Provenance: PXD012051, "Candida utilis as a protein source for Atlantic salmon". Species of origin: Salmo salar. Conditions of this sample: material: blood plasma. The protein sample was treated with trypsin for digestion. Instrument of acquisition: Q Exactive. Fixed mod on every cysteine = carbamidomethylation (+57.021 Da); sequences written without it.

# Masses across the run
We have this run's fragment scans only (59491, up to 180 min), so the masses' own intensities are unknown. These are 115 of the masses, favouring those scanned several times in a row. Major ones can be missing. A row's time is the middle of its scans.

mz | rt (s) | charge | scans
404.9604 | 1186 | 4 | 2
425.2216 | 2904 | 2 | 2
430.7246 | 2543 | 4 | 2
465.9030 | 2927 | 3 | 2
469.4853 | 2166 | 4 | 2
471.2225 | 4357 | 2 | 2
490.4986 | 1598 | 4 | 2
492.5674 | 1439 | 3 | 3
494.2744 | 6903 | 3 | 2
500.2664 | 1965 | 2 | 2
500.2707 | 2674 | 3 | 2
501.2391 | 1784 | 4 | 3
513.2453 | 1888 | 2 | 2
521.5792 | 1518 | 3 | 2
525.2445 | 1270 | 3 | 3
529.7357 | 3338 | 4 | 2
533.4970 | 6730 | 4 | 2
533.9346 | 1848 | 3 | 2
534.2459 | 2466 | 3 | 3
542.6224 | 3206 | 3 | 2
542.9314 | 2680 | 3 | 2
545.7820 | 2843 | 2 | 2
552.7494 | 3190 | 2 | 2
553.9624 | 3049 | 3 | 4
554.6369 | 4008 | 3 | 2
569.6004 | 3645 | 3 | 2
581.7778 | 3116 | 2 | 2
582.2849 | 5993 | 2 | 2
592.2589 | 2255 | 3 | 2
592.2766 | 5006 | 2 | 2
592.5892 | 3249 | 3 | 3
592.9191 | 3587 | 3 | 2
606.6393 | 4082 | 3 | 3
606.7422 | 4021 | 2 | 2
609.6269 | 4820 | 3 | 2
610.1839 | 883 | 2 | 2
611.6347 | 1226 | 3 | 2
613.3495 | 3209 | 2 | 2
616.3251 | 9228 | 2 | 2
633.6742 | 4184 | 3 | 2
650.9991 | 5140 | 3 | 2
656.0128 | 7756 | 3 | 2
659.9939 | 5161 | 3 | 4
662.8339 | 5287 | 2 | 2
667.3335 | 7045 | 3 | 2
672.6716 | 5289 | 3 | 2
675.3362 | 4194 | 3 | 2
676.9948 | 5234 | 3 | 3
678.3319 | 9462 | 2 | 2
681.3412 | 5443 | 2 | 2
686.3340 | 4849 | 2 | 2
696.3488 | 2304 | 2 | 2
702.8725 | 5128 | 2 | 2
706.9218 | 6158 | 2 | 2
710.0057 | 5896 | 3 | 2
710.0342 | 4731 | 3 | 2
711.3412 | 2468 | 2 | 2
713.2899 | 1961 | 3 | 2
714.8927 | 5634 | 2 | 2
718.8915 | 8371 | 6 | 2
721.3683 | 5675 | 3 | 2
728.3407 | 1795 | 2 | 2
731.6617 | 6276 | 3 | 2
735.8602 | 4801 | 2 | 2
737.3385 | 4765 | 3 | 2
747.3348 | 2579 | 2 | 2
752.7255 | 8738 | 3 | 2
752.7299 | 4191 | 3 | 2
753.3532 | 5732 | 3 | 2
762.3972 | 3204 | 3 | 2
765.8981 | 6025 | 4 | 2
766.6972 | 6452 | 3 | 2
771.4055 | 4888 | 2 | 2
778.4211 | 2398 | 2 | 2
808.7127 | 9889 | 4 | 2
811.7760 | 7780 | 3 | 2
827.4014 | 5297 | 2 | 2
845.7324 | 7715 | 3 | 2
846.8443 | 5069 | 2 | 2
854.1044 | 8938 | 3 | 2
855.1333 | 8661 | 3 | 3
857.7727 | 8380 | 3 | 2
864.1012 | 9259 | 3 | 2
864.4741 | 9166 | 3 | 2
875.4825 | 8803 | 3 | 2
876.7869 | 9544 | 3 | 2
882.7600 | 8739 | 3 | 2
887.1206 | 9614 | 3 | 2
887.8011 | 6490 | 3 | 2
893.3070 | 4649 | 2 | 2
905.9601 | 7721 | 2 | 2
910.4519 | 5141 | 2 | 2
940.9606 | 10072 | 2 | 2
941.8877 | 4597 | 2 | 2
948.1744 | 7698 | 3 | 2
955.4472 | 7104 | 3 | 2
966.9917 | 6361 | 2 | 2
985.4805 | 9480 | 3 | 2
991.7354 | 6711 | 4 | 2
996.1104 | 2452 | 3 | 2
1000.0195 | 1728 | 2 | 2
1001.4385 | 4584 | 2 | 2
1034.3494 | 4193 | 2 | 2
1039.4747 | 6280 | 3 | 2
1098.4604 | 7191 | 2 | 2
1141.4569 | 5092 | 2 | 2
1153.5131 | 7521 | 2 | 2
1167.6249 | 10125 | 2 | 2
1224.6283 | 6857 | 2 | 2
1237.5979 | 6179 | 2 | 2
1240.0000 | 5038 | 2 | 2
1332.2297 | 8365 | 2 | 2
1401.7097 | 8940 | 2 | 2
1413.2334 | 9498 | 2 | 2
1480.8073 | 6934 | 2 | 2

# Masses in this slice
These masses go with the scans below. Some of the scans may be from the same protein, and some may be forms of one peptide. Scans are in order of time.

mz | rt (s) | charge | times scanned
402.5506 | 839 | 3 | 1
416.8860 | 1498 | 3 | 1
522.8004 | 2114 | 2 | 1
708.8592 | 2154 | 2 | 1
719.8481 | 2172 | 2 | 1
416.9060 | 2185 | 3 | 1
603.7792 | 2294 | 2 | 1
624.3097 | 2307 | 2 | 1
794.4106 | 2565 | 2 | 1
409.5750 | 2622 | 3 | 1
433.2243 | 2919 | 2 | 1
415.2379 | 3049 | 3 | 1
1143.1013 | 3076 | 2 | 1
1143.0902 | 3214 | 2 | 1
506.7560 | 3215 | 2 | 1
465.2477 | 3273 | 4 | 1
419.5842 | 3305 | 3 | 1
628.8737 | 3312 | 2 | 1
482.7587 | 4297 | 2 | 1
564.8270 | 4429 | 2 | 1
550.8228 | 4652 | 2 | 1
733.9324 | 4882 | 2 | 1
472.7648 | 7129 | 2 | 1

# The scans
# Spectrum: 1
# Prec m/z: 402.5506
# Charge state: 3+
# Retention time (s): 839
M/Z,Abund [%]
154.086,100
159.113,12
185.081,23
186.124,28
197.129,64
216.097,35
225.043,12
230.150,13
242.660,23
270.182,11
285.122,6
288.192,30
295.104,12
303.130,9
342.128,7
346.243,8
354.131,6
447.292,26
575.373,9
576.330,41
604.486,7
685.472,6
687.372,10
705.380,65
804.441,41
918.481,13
Peak identities: 346.243 -> y3 +KAK, 447.292 -> y4 +T, 576.330 -> y5 +E, 705.380 -> y6 +E, 804.441 -> y7 +V, 918.481 -> y8 +N, 687.372 -> y6-H2O, 159.113 -> a2, 303.130 -> int(STN)
Candidates: {"VSTNVEETKAK": 0.99}

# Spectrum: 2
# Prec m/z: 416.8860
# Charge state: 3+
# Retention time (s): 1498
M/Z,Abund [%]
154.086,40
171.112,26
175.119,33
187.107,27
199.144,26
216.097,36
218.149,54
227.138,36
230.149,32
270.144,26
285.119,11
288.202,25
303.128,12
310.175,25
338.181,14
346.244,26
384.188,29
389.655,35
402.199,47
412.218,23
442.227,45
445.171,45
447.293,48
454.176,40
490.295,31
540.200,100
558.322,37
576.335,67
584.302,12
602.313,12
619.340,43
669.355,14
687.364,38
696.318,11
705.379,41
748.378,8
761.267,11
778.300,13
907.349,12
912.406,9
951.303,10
Against scan 1, this peptide measures about 43.01 Da heavier. Recurring here: scan 1's y3, y4, y5 and y6.
Peak identities: 218.149 -> y2 +AK, 346.244 -> y3 +K, 447.293 -> y4 +T, 576.335 -> y5 +E, 705.379 -> y6 +E, 558.322 -> y5-H2O, 687.364 -> y6-H2O, 285.119 -> int(STN-H2O), 303.128 -> int(STN), 402.199 -> int(STNV)
Candidates: {"(carb)-VSTNVEETKAK": 0.60}

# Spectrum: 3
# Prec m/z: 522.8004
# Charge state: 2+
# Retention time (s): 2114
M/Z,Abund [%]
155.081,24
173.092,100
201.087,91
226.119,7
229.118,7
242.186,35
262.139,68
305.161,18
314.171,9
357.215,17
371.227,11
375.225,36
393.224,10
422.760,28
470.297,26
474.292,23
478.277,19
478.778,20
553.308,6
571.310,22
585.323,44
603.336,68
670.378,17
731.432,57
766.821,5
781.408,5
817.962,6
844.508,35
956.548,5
Peak identities: 262.139 -> y2 +DK, 375.225 -> y3 +L, 474.292 -> y4 +V, 603.336 -> y5 +E, 731.432 -> y6 +K, 844.508 -> y7 +L, 422.760 -> y7++, 201.087 -> b2 +AE, 314.171 -> b3 +L, 571.310 -> b5 +KE, 670.378 -> b6 +V, 357.215 -> y3-H2O, 585.323 -> y5-H2O, 478.277 -> y8-H2O++, 173.092 -> a2, 229.118 -> int(EV), 242.186 -> int(LK), 371.227 -> int(ELK), 470.297 -> int(LKEV), 478.778 -> y8-H2O++ isotope
Candidates: {"AELKEVLDK": 0.99}

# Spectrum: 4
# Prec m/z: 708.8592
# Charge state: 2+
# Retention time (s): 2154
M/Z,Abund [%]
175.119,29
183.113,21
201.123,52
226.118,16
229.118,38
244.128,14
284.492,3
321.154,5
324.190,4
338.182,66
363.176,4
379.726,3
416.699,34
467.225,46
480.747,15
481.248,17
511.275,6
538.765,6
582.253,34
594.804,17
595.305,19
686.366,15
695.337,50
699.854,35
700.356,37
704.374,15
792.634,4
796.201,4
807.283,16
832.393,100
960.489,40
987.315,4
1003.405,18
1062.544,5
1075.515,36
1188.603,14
Peak identities: 175.119 -> y1 +R, 338.182 -> y2 +Y, 467.225 -> y3 +E, 582.253 -> y4 +D, 695.337 -> y5 +I, 832.393 -> y6 +H, 416.699 -> y6++, 960.489 -> y7 +K, 480.747 -> y7++, 1075.515 -> y8 +D, 1188.603 -> y9 +L, 594.804 -> y9++, 229.118 -> b2 +EV, 321.154 -> y2-NH3, 324.190 -> b3-H2O, 704.374 -> b6-H2O, 201.123 -> a2, 699.854 -> precursor-H2O++, 244.128 -> int(DK), 481.248 -> y7++ isotope, 595.305 -> y9++ isotope, 700.356 -> precursor-H2O++ isotope
Candidates: {"EVLDKHIDEYR": 0.99}

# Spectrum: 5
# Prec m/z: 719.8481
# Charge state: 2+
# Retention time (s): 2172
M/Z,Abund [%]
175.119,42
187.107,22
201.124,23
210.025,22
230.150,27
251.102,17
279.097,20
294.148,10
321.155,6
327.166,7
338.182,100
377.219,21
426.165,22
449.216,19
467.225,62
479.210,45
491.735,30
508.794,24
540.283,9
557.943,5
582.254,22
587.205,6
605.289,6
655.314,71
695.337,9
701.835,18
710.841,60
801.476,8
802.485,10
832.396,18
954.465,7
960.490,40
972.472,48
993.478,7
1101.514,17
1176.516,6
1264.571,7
Compared with scan 4, the neutral mass is about 21.98 Da heavier. The peaks in common include scan 4's y1, y2, y3, y4, y5, y6 and y7. Shifted by that mass: scan 4's b2 to 251.102.
Peak identities: 175.119 -> y1 +R, 338.182 -> y2 +Y, 467.225 -> y3 +E, 582.254 -> y4 +D, 695.337 -> y5 +I, 832.396 -> y6 +H, 960.490 -> y7 +K, 251.102 -> b2 +E(na)V, 479.210 -> b4 +LD, 972.472 -> b8, 1101.514 -> b9 +E, 1264.571 -> b10 +Y, 321.155 -> y2-NH3, 449.216 -> y3-H2O, 954.465 -> b8-H2O, 710.841 -> precursor-H2O++
Candidates: {"EVLDKHIDEYR + a sodium ion in place of a proton (+21.982 Da) (site open)": 0.90}

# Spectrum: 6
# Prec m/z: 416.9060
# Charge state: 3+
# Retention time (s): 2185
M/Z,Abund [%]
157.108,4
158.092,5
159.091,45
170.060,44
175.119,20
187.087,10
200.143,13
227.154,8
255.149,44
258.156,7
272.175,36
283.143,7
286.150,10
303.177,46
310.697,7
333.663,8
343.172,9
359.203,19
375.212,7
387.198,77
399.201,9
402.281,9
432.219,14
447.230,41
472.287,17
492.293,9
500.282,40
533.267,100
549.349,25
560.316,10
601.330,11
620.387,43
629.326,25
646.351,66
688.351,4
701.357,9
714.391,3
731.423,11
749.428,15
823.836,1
Peak identities: 402.281 -> y3 +RVK, 549.349 -> y4 +F, 620.387 -> y5 +A, 310.697 -> y5++, 749.428 -> y6 +E, 258.156 -> b2 +RT, 387.198 -> b3 +E, 500.282 -> b4 +L, 629.326 -> b5 +E, 731.423 -> y6-H2O, 359.203 -> a3, 472.287 -> a4, 601.330 -> a5, 375.212 -> int(AFR)
Candidates: {"RTELEAFRVK": 0.99}

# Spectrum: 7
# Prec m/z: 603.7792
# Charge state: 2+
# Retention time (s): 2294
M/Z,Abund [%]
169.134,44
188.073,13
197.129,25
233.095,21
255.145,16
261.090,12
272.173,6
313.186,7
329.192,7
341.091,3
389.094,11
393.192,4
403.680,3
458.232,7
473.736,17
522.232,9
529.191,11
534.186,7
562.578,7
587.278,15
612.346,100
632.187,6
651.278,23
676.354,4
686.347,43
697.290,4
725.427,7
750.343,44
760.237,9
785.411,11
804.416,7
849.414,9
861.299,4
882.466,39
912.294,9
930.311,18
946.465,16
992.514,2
Peak identities: 393.192 -> y3 +M(ox)RA, 522.232 -> y4 +E, 651.278 -> y5 +E, 750.343 -> y6 +V, 849.414 -> y7 +V, 946.465 -> y8 +P, 473.736 -> y8++, 261.090 -> b2 +ME, 329.192 -> y3-CH4SO, 458.232 -> y4-CH4SO, 587.278 -> y5-CH4SO, 686.347 -> y6-CH4SO, 785.411 -> y7-CH4SO, 882.466 -> y8-CH4SO, 233.095 -> a2
Candidates: {"MEPVVEEM(ox)RA": 0.99}

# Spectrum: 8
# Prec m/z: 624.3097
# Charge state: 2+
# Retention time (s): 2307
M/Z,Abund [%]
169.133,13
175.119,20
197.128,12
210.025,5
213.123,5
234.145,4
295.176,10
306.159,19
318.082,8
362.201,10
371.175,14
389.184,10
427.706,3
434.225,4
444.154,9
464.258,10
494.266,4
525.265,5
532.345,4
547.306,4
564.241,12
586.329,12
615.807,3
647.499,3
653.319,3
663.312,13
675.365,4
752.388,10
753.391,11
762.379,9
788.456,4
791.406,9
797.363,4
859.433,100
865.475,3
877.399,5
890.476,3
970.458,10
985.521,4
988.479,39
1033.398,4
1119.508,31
Peak identities: 175.119 -> y1 +R, 306.159 -> y2 +M, 564.241 -> y4 +EE, 663.312 -> y5 +V, 762.379 -> y6 +V, 859.433 -> y7 +P, 988.479 -> y8 +E, 1119.508 -> y9 +M, 389.184 -> b3 +KME, 970.458 -> y8-H2O, 371.175 -> b3-H2O, 169.133 -> int(PV-CO), 197.128 -> int(PV)
Candidates: {"KMEPVVEEMR": 0.99}

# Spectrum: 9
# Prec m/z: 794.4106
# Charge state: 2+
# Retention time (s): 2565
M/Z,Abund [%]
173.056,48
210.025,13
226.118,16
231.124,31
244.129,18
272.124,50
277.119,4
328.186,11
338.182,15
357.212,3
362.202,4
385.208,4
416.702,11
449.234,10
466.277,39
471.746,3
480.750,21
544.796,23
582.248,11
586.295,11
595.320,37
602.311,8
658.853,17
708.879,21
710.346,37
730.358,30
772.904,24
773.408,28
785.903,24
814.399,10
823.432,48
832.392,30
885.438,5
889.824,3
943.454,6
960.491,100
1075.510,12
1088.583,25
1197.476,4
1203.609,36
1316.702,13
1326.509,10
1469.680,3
Peak identities: 466.277 -> y3 +YRK, 595.320 -> y4 +E, 710.346 -> y5 +D, 823.432 -> y6 +I, 960.491 -> y7 +H, 480.750 -> y7++, 1088.583 -> y8 +K, 544.796 -> y8++, 1203.609 -> y9 +D, 602.311 -> y9++, 1316.702 -> y10 +L, 658.853 -> y10++, 173.056 -> b1 +(carb)-E, 272.124 -> b2 +V, 385.208 -> b3 +L, 471.746 -> y7-H2O++, 244.129 -> a2, 357.212 -> a3, 785.903 -> precursor-NH3++, 328.186 -> int(VLD)
Candidates: {"(carb)-EVLDKHIDEYRK": 0.90}

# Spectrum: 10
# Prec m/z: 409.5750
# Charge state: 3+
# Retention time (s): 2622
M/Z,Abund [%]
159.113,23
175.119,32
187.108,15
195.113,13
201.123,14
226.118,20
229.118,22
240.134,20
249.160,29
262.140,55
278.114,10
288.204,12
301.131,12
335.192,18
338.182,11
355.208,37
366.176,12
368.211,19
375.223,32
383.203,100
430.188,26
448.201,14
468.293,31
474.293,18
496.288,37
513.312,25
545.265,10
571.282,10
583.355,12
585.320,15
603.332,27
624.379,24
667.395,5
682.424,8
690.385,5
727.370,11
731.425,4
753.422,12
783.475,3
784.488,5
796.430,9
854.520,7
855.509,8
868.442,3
Compared with scan 3, this peptide measures about 182.12 Da heavier. Shared peaks include that scan's y2, y3, y4, y5 and y6. Moved by the same mass: that scan's b2 to 383.203 (b3 here), b3 to 496.288 (b4 here), b5 to 753.422 (b6 here).
Peak identities: 262.140 -> y2 +DK, 375.223 -> y3 +L, 474.293 -> y4 +V, 603.332 -> y5 +E, 731.425 -> y6 +K, 383.203 -> b3 +(+26)-RAE, 496.288 -> b4 +L, 624.379 -> b5 +K, 753.422 -> b6 +E, 585.320 -> y5-H2O, 366.176 -> b3-NH3, 240.134 -> b4-NH3++, 368.211 -> b6-H2O++, 355.208 -> a3, 468.293 -> a4, 201.123 -> int(EV-CO), 229.118 -> int(EV)
Candidates: {"(+26)-RAELKEVLDK": 0.85}

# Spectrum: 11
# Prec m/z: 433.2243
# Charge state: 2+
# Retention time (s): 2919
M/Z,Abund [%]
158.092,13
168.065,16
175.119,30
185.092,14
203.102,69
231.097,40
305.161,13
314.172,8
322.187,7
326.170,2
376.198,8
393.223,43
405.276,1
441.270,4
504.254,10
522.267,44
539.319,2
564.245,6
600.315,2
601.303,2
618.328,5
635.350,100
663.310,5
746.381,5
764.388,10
Peak identities: 175.119 -> y1 +R, 322.187 -> y2 +F, 393.223 -> y3 +A, 522.267 -> y4 +E, 635.350 -> y5 +L, 764.388 -> y6 +E, 231.097 -> b2 +TE, 158.092 -> y1-NH3, 305.161 -> y2-NH3, 376.198 -> y3-NH3, 504.254 -> y4-H2O, 618.328 -> y5-NH3, 746.381 -> y6-H2O, 326.170 -> b3-H2O, 203.102 -> a2, 314.172 -> int(LEA)
Candidates: {"TELEAFR": 0.99}

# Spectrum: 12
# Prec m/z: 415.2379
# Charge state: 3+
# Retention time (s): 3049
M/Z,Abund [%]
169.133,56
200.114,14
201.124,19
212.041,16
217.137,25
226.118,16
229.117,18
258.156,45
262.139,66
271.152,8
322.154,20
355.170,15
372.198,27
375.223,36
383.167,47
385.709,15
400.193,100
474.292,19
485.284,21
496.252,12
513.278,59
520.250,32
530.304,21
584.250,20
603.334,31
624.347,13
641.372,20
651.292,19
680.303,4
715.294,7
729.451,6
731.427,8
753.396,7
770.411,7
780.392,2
Against scan 10, the neutral mass is about 16.99 Da heavier. Recurring here: scan 10's y2, y3, y4, y5 and y6. Shifted by that mass: scan 10's b3 to 400.193, b4 to 513.278, b5 to 641.372, b6 to 770.411.
Peak identities: 262.139 -> y2 +DK, 375.223 -> y3 +L, 474.292 -> y4 +V, 603.334 -> y5 +E, 731.427 -> y6 +K, 200.114 -> b1 +(carb)-R, 271.152 -> b2 +A, 400.193 -> b3 +E, 513.278 -> b4 +L, 641.372 -> b5 +K, 770.411 -> b6 +E, 385.709 -> b6++, 383.167 -> b3-NH3, 496.252 -> b4-NH3, 624.347 -> b5-NH3, 372.198 -> a3, 485.284 -> a4, 201.124 -> int(EV-CO), 229.117 -> int(EV)
Candidates: {"(carb)-RAELKEVLDK": 0.85}

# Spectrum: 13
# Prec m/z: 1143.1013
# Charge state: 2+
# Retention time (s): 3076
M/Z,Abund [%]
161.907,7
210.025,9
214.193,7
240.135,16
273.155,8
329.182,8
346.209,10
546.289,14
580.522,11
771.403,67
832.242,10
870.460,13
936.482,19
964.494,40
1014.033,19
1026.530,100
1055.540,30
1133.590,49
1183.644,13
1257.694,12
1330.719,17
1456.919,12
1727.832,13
Peak identities: 346.209 -> y3 +QAK, 546.289 -> y5 +AE, 771.403 -> y8 +GPA, 870.460 -> y9 +V, 1055.540 -> y11 +GQ, 1183.644 -> y12 +K, 1330.719 -> y13 +F, 964.494 -> y19++, 1014.033 -> y20++ +V, 329.182 -> y3-NH3, 240.135 -> b2-H2O, 936.482 -> b9-H2O, 1133.590 -> precursor-H2O++
Candidates: {"EKVGPLTNDFKGQVGPAAEQAK as its M+1 isotope": 0.90}

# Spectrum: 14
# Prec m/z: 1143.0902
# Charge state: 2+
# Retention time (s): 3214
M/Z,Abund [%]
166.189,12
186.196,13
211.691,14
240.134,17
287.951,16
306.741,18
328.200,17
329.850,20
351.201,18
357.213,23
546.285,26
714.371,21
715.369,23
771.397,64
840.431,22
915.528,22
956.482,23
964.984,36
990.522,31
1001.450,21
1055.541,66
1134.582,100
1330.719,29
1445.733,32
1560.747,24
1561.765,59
Peak identities: 546.285 -> y5, 714.371 -> y7 +PA, 771.397 -> y8 +G, 1055.541 -> y11 +GQV, 1330.719 -> y13 +FK, 1445.733 -> y14 +D, 1560.747 -> y15 +N(deam), 964.984 -> y19++, 357.213 -> b3 +EKV, 840.431 -> b8, 956.482 -> y19-NH3++, 240.134 -> b2-H2O, 1134.582 -> precursor-NH3++
Candidates: {"EKVGPLTN(deam)DFKGQVGPAAEQAK": 0.90}

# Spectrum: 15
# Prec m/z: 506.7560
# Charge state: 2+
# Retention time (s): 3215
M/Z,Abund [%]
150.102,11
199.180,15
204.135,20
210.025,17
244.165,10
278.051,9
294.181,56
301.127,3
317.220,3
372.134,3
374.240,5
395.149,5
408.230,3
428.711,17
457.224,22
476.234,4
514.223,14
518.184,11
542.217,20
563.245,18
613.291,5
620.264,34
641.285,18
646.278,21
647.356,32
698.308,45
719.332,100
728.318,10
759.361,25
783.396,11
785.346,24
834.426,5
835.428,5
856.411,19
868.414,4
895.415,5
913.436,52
Peak identities: 294.181 -> y2 +FK, 646.278 -> y5 +TND(na), 759.361 -> y6 +L, 856.411 -> y7 +P, 428.711 -> y7++, 913.436 -> y8 +G, 457.224 -> y8++, 719.332 -> b7, 563.245 -> int(PLTND(na))
Candidates: {"VGPLTNDFK + a sodium ion in place of a proton (+21.982 Da) (site open)": 0.90}

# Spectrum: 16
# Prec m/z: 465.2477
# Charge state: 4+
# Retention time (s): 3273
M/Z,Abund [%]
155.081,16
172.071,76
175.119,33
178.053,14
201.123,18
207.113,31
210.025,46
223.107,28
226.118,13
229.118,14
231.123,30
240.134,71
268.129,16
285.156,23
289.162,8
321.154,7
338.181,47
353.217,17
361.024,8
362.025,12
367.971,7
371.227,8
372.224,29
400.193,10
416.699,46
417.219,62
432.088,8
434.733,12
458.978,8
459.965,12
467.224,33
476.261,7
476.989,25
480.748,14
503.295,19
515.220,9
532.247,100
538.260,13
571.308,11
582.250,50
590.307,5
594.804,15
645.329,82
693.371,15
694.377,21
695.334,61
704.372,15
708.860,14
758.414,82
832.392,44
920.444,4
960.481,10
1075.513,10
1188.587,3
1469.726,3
Compared with scan 4, the neutral mass is about 441.26 Da heavier. The peaks in common include scan 4's y5, y6, y6++, y7, y7++, y8, y9 and y9++.
Peak identities: 175.119 -> y1 +R, 338.181 -> y2 +Y, 467.224 -> y3 +E, 582.250 -> y4 +D, 695.334 -> y5 +I, 832.392 -> y6 +H, 416.699 -> y6++, 960.481 -> y7 +K, 480.748 -> y7++, 1075.513 -> y8 +D, 538.260 -> y8++, 1188.587 -> y9 +L, 594.804 -> y9++, 708.860 -> y11++ +EV, 571.308 -> b5, 321.154 -> y2-NH3, 353.217 -> int(ELK-H2O), 371.227 -> int(ELK)
Candidates: {"AELKEVLDKHIDEYR": 0.99}

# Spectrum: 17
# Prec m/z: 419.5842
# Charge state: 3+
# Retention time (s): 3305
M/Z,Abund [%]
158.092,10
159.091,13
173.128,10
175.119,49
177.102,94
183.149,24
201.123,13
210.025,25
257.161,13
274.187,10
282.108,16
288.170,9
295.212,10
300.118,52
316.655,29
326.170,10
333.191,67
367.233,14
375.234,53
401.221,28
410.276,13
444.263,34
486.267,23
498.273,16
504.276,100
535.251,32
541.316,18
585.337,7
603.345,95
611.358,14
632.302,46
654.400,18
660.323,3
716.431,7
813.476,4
Peak identities: 175.119 -> y1 +R, 274.187 -> y2 +V, 375.234 -> y3 +T, 504.276 -> y4 +E, 603.345 -> y5 +V, 716.431 -> y6 +I, 813.476 -> y7 +P, 444.263 -> b4, 541.316 -> b5 +P, 654.400 -> b6 +I, 158.092 -> y1-NH3, 257.161 -> y2-NH3, 486.267 -> y4-H2O, 585.337 -> y5-H2O, 295.212 -> b3-H2O, 173.128 -> int(TV-CO), 201.123 -> int(TV)
Candidates: {"AKLMPIVETVR": 0.99}

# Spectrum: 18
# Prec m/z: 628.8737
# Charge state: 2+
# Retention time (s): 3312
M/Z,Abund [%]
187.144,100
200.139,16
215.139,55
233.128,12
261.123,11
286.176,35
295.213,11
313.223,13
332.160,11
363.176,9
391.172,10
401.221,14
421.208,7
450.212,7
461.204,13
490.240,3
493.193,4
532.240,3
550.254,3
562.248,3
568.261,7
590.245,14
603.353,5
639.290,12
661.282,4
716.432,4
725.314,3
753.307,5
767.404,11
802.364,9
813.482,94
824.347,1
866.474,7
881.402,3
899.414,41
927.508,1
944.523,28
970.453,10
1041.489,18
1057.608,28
Peak identities: 716.432 -> y6, 813.482 -> y7 +P, 944.523 -> y8 +M, 1057.608 -> y9 +L, 200.139 -> b2 +AK, 313.223 -> b3 +L, 295.213 -> b3-H2O
Candidates: {"AKLMPIVETVR": 0.99}
Apparently also in the isolation window: TLAAPYAEEYK, charge 2, m/z 628.31; its peaks: 215.139 -> b2, 286.176 -> b3, 568.261 -> y4, 802.364 -> y6, 899.414 -> y7, 970.453 -> y8, 1041.489 -> y9

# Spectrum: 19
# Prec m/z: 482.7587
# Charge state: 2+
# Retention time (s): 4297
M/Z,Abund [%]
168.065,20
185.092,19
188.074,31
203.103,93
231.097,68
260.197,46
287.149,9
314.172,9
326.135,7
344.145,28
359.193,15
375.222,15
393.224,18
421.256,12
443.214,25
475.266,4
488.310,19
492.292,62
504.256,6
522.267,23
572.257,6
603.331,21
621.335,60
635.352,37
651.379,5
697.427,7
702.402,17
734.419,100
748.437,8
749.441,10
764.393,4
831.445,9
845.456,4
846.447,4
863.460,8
Against scan 11, the neutral mass is about 99.07 Da heavier. The peaks in common include that scan's b2. Shifted by that mass: that scan's y2 to 421.256 (y3 here), y3 to 492.292 (y4 here), y4 to 621.335 (y5 here), y5 to 734.419 (y6 here), y6 to 863.460 (y7 here).
Peak identities: 421.256 -> y3 +FRV, 492.292 -> y4 +A, 621.335 -> y5 +E, 734.419 -> y6 +L, 863.460 -> y7 +E, 231.097 -> b2 +TE, 475.266 -> y4-NH3, 845.456 -> y7-H2O, 203.103 -> a2, 314.172 -> int(LEA), 443.214 -> int(ELEA), 504.256 -> int(EAFR)
Candidates: {"TELEAFRV": 0.99}

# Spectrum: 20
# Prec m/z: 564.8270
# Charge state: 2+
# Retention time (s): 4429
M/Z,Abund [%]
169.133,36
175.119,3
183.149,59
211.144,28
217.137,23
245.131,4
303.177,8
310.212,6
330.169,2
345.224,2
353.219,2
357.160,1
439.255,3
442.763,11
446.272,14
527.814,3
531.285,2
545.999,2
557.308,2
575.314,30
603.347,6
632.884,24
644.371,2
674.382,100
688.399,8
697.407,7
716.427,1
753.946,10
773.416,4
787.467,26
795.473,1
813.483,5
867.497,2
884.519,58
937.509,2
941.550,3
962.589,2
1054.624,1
Peak identities: 345.224 -> y3 +VRA, 446.272 -> y4 +T, 575.314 -> y5 +E, 674.382 -> y6 +V, 787.467 -> y7 +I, 884.519 -> y8 +P, 442.763 -> y8++, 245.131 -> b2 +LM, 557.308 -> y5-H2O, 867.497 -> y8-NH3, 217.137 -> a2, 183.149 -> int(PI-CO), 211.144 -> int(PI), 310.212 -> int(PIV), 439.255 -> int(PIVE)
Candidates: {"LMPIVETVRA": 0.99}

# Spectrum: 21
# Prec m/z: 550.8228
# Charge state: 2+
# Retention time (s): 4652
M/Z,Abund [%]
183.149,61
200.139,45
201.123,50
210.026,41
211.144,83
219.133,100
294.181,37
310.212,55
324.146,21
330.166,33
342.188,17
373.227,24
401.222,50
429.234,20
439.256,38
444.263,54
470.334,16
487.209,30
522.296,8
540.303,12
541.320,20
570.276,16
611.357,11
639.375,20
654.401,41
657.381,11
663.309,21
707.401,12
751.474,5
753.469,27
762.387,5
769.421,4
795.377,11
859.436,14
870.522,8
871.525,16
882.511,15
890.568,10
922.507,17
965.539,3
Compared with scan 17, the neutral mass is about 156.10 Da lighter. Recurring here: that scan's b4, b5 and b6. Shifted by that mass: that scan's y3 to 219.133 (y2 here), y7 to 657.381 (y6 here).
Peak identities: 219.133 -> y2 +TV, 657.381 -> y6, 200.139 -> b2 +AK, 444.263 -> b4 +LM, 541.320 -> b5 +P, 654.401 -> b6 +I, 753.469 -> b7 +V, 882.511 -> b8 +E, 201.123 -> y2-H2O, 330.166 -> y3-H2O, 429.234 -> y4-H2O, 639.375 -> y6-H2O, 965.539 -> b9-H2O, 183.149 -> int(PI-CO), 211.144 -> int(PI), 310.212 -> int(PIV), 373.227 -> int(KLM), 439.256 -> int(PIVE), 540.303 -> int(PIVET)
Candidates: {"AKLMPIVETV": 0.99}

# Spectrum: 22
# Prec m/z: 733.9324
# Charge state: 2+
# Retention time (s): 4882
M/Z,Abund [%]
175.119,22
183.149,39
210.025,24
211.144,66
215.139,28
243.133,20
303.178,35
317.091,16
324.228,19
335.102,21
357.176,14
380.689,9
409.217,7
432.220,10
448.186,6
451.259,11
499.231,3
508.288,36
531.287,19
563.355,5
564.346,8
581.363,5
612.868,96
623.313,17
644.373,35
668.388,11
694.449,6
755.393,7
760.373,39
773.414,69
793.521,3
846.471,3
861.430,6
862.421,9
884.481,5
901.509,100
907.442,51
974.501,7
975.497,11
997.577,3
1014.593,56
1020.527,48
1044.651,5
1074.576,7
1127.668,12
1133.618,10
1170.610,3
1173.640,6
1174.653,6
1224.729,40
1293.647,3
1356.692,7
Peak identities: 175.119 -> y1 +R, 303.178 -> y2 +Q, 432.220 -> y3 +E, 531.287 -> y4 +V, 644.373 -> y5 +I, 773.414 -> y6 +E, 901.509 -> y7 +K, 451.259 -> y7++, 1014.593 -> y8 +I, 1127.668 -> y9 +L, 564.346 -> y9++, 1224.729 -> y10 +P, 612.868 -> y10++, 243.133 -> b2 +LE, 694.449 -> b6, 884.481 -> y7-NH3, 668.388 -> y11-H2O++, 215.139 -> a2, 183.149 -> int(PL-CO), 211.144 -> int(PL), 324.228 -> int(PLI), 357.176 -> int(VEQ), 581.363 -> int(PLIKE)
Candidates: {"LEPLIKEIVEQR": 0.99}

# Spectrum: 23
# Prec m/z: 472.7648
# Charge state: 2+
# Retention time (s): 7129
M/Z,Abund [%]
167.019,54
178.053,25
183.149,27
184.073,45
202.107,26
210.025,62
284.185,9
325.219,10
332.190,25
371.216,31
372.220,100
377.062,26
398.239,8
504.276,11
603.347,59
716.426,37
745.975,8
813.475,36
Relative to scan 17, the neutral mass is about 312.22 Da lighter. Shared peaks include that scan's y4, y5, y6 and y7.
Peak identities: 504.276 -> y4, 603.347 -> y5 +V, 716.426 -> y6 +I, 813.475 -> y7 +P, 398.239 -> y7-H2O++
Candidates: {"MPIVETVR": 0.99}

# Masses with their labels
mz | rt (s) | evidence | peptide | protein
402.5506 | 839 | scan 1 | VSTNVEETKAK | APOA1
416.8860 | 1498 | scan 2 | (carb)-VSTNVEETKAK (uncertain) | APOA1, if the peptide is right
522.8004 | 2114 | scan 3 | AELKEVLDK | APOA1
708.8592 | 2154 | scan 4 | EVLDKHIDEYR | APOA1
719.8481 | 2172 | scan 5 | EVLDKHIDEYR, carrying a sodium ion in place of a proton (+21.982 Da) at an undetermined site | APOA1
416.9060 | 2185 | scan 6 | RTELEAFRVK | APOA1
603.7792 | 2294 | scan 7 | MEPVVEEM(ox)RA | APOA1
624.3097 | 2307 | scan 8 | KMEPVVEEMR | APOA1
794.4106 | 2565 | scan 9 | (carb)-EVLDKHIDEYRK | APOA1
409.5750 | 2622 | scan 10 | (+26)-RAELKEVLDK | APOA1
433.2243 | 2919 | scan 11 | TELEAFR | APOA1
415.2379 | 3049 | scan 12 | (carb)-RAELKEVLDK | APOA1
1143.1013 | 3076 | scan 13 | EKVGPLTNDFKGQVGPAAEQAK as its M+1 isotope | APOA1
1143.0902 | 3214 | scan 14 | EKVGPLTN(deam)DFKGQVGPAAEQAK | APOA1
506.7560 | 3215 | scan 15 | VGPLTNDFK with a sodium ion in place of a proton (+21.982 Da); the site is not settled | APOA1
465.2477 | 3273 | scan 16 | AELKEVLDKHIDEYR | APOA1
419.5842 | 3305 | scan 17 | AKLMPIVETVR | APOA1
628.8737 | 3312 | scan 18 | AKLMPIVETVR | APOA1
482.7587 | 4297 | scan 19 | TELEAFRV | APOA1
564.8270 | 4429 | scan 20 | LMPIVETVRA | APOA1
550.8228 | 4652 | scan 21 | AKLMPIVETV | APOA1
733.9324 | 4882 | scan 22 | LEPLIKEIVEQR | APOA1
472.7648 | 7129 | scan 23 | MPIVETVR | APOA1

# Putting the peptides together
- Scans 1, 3, 4, 5, 6, 7, 8, 9, 10, 11, 12, 13, 14, 15, 16, 17, 18, 19, 20, 21, 22 and 23: 18 peptides of Apolipoprotein A-I (APOA1, B5XBH3). These scans cover residues 121-137, 139-170, 172-192 and 225-246 of its 262 residues. Scan 2 may belong here too.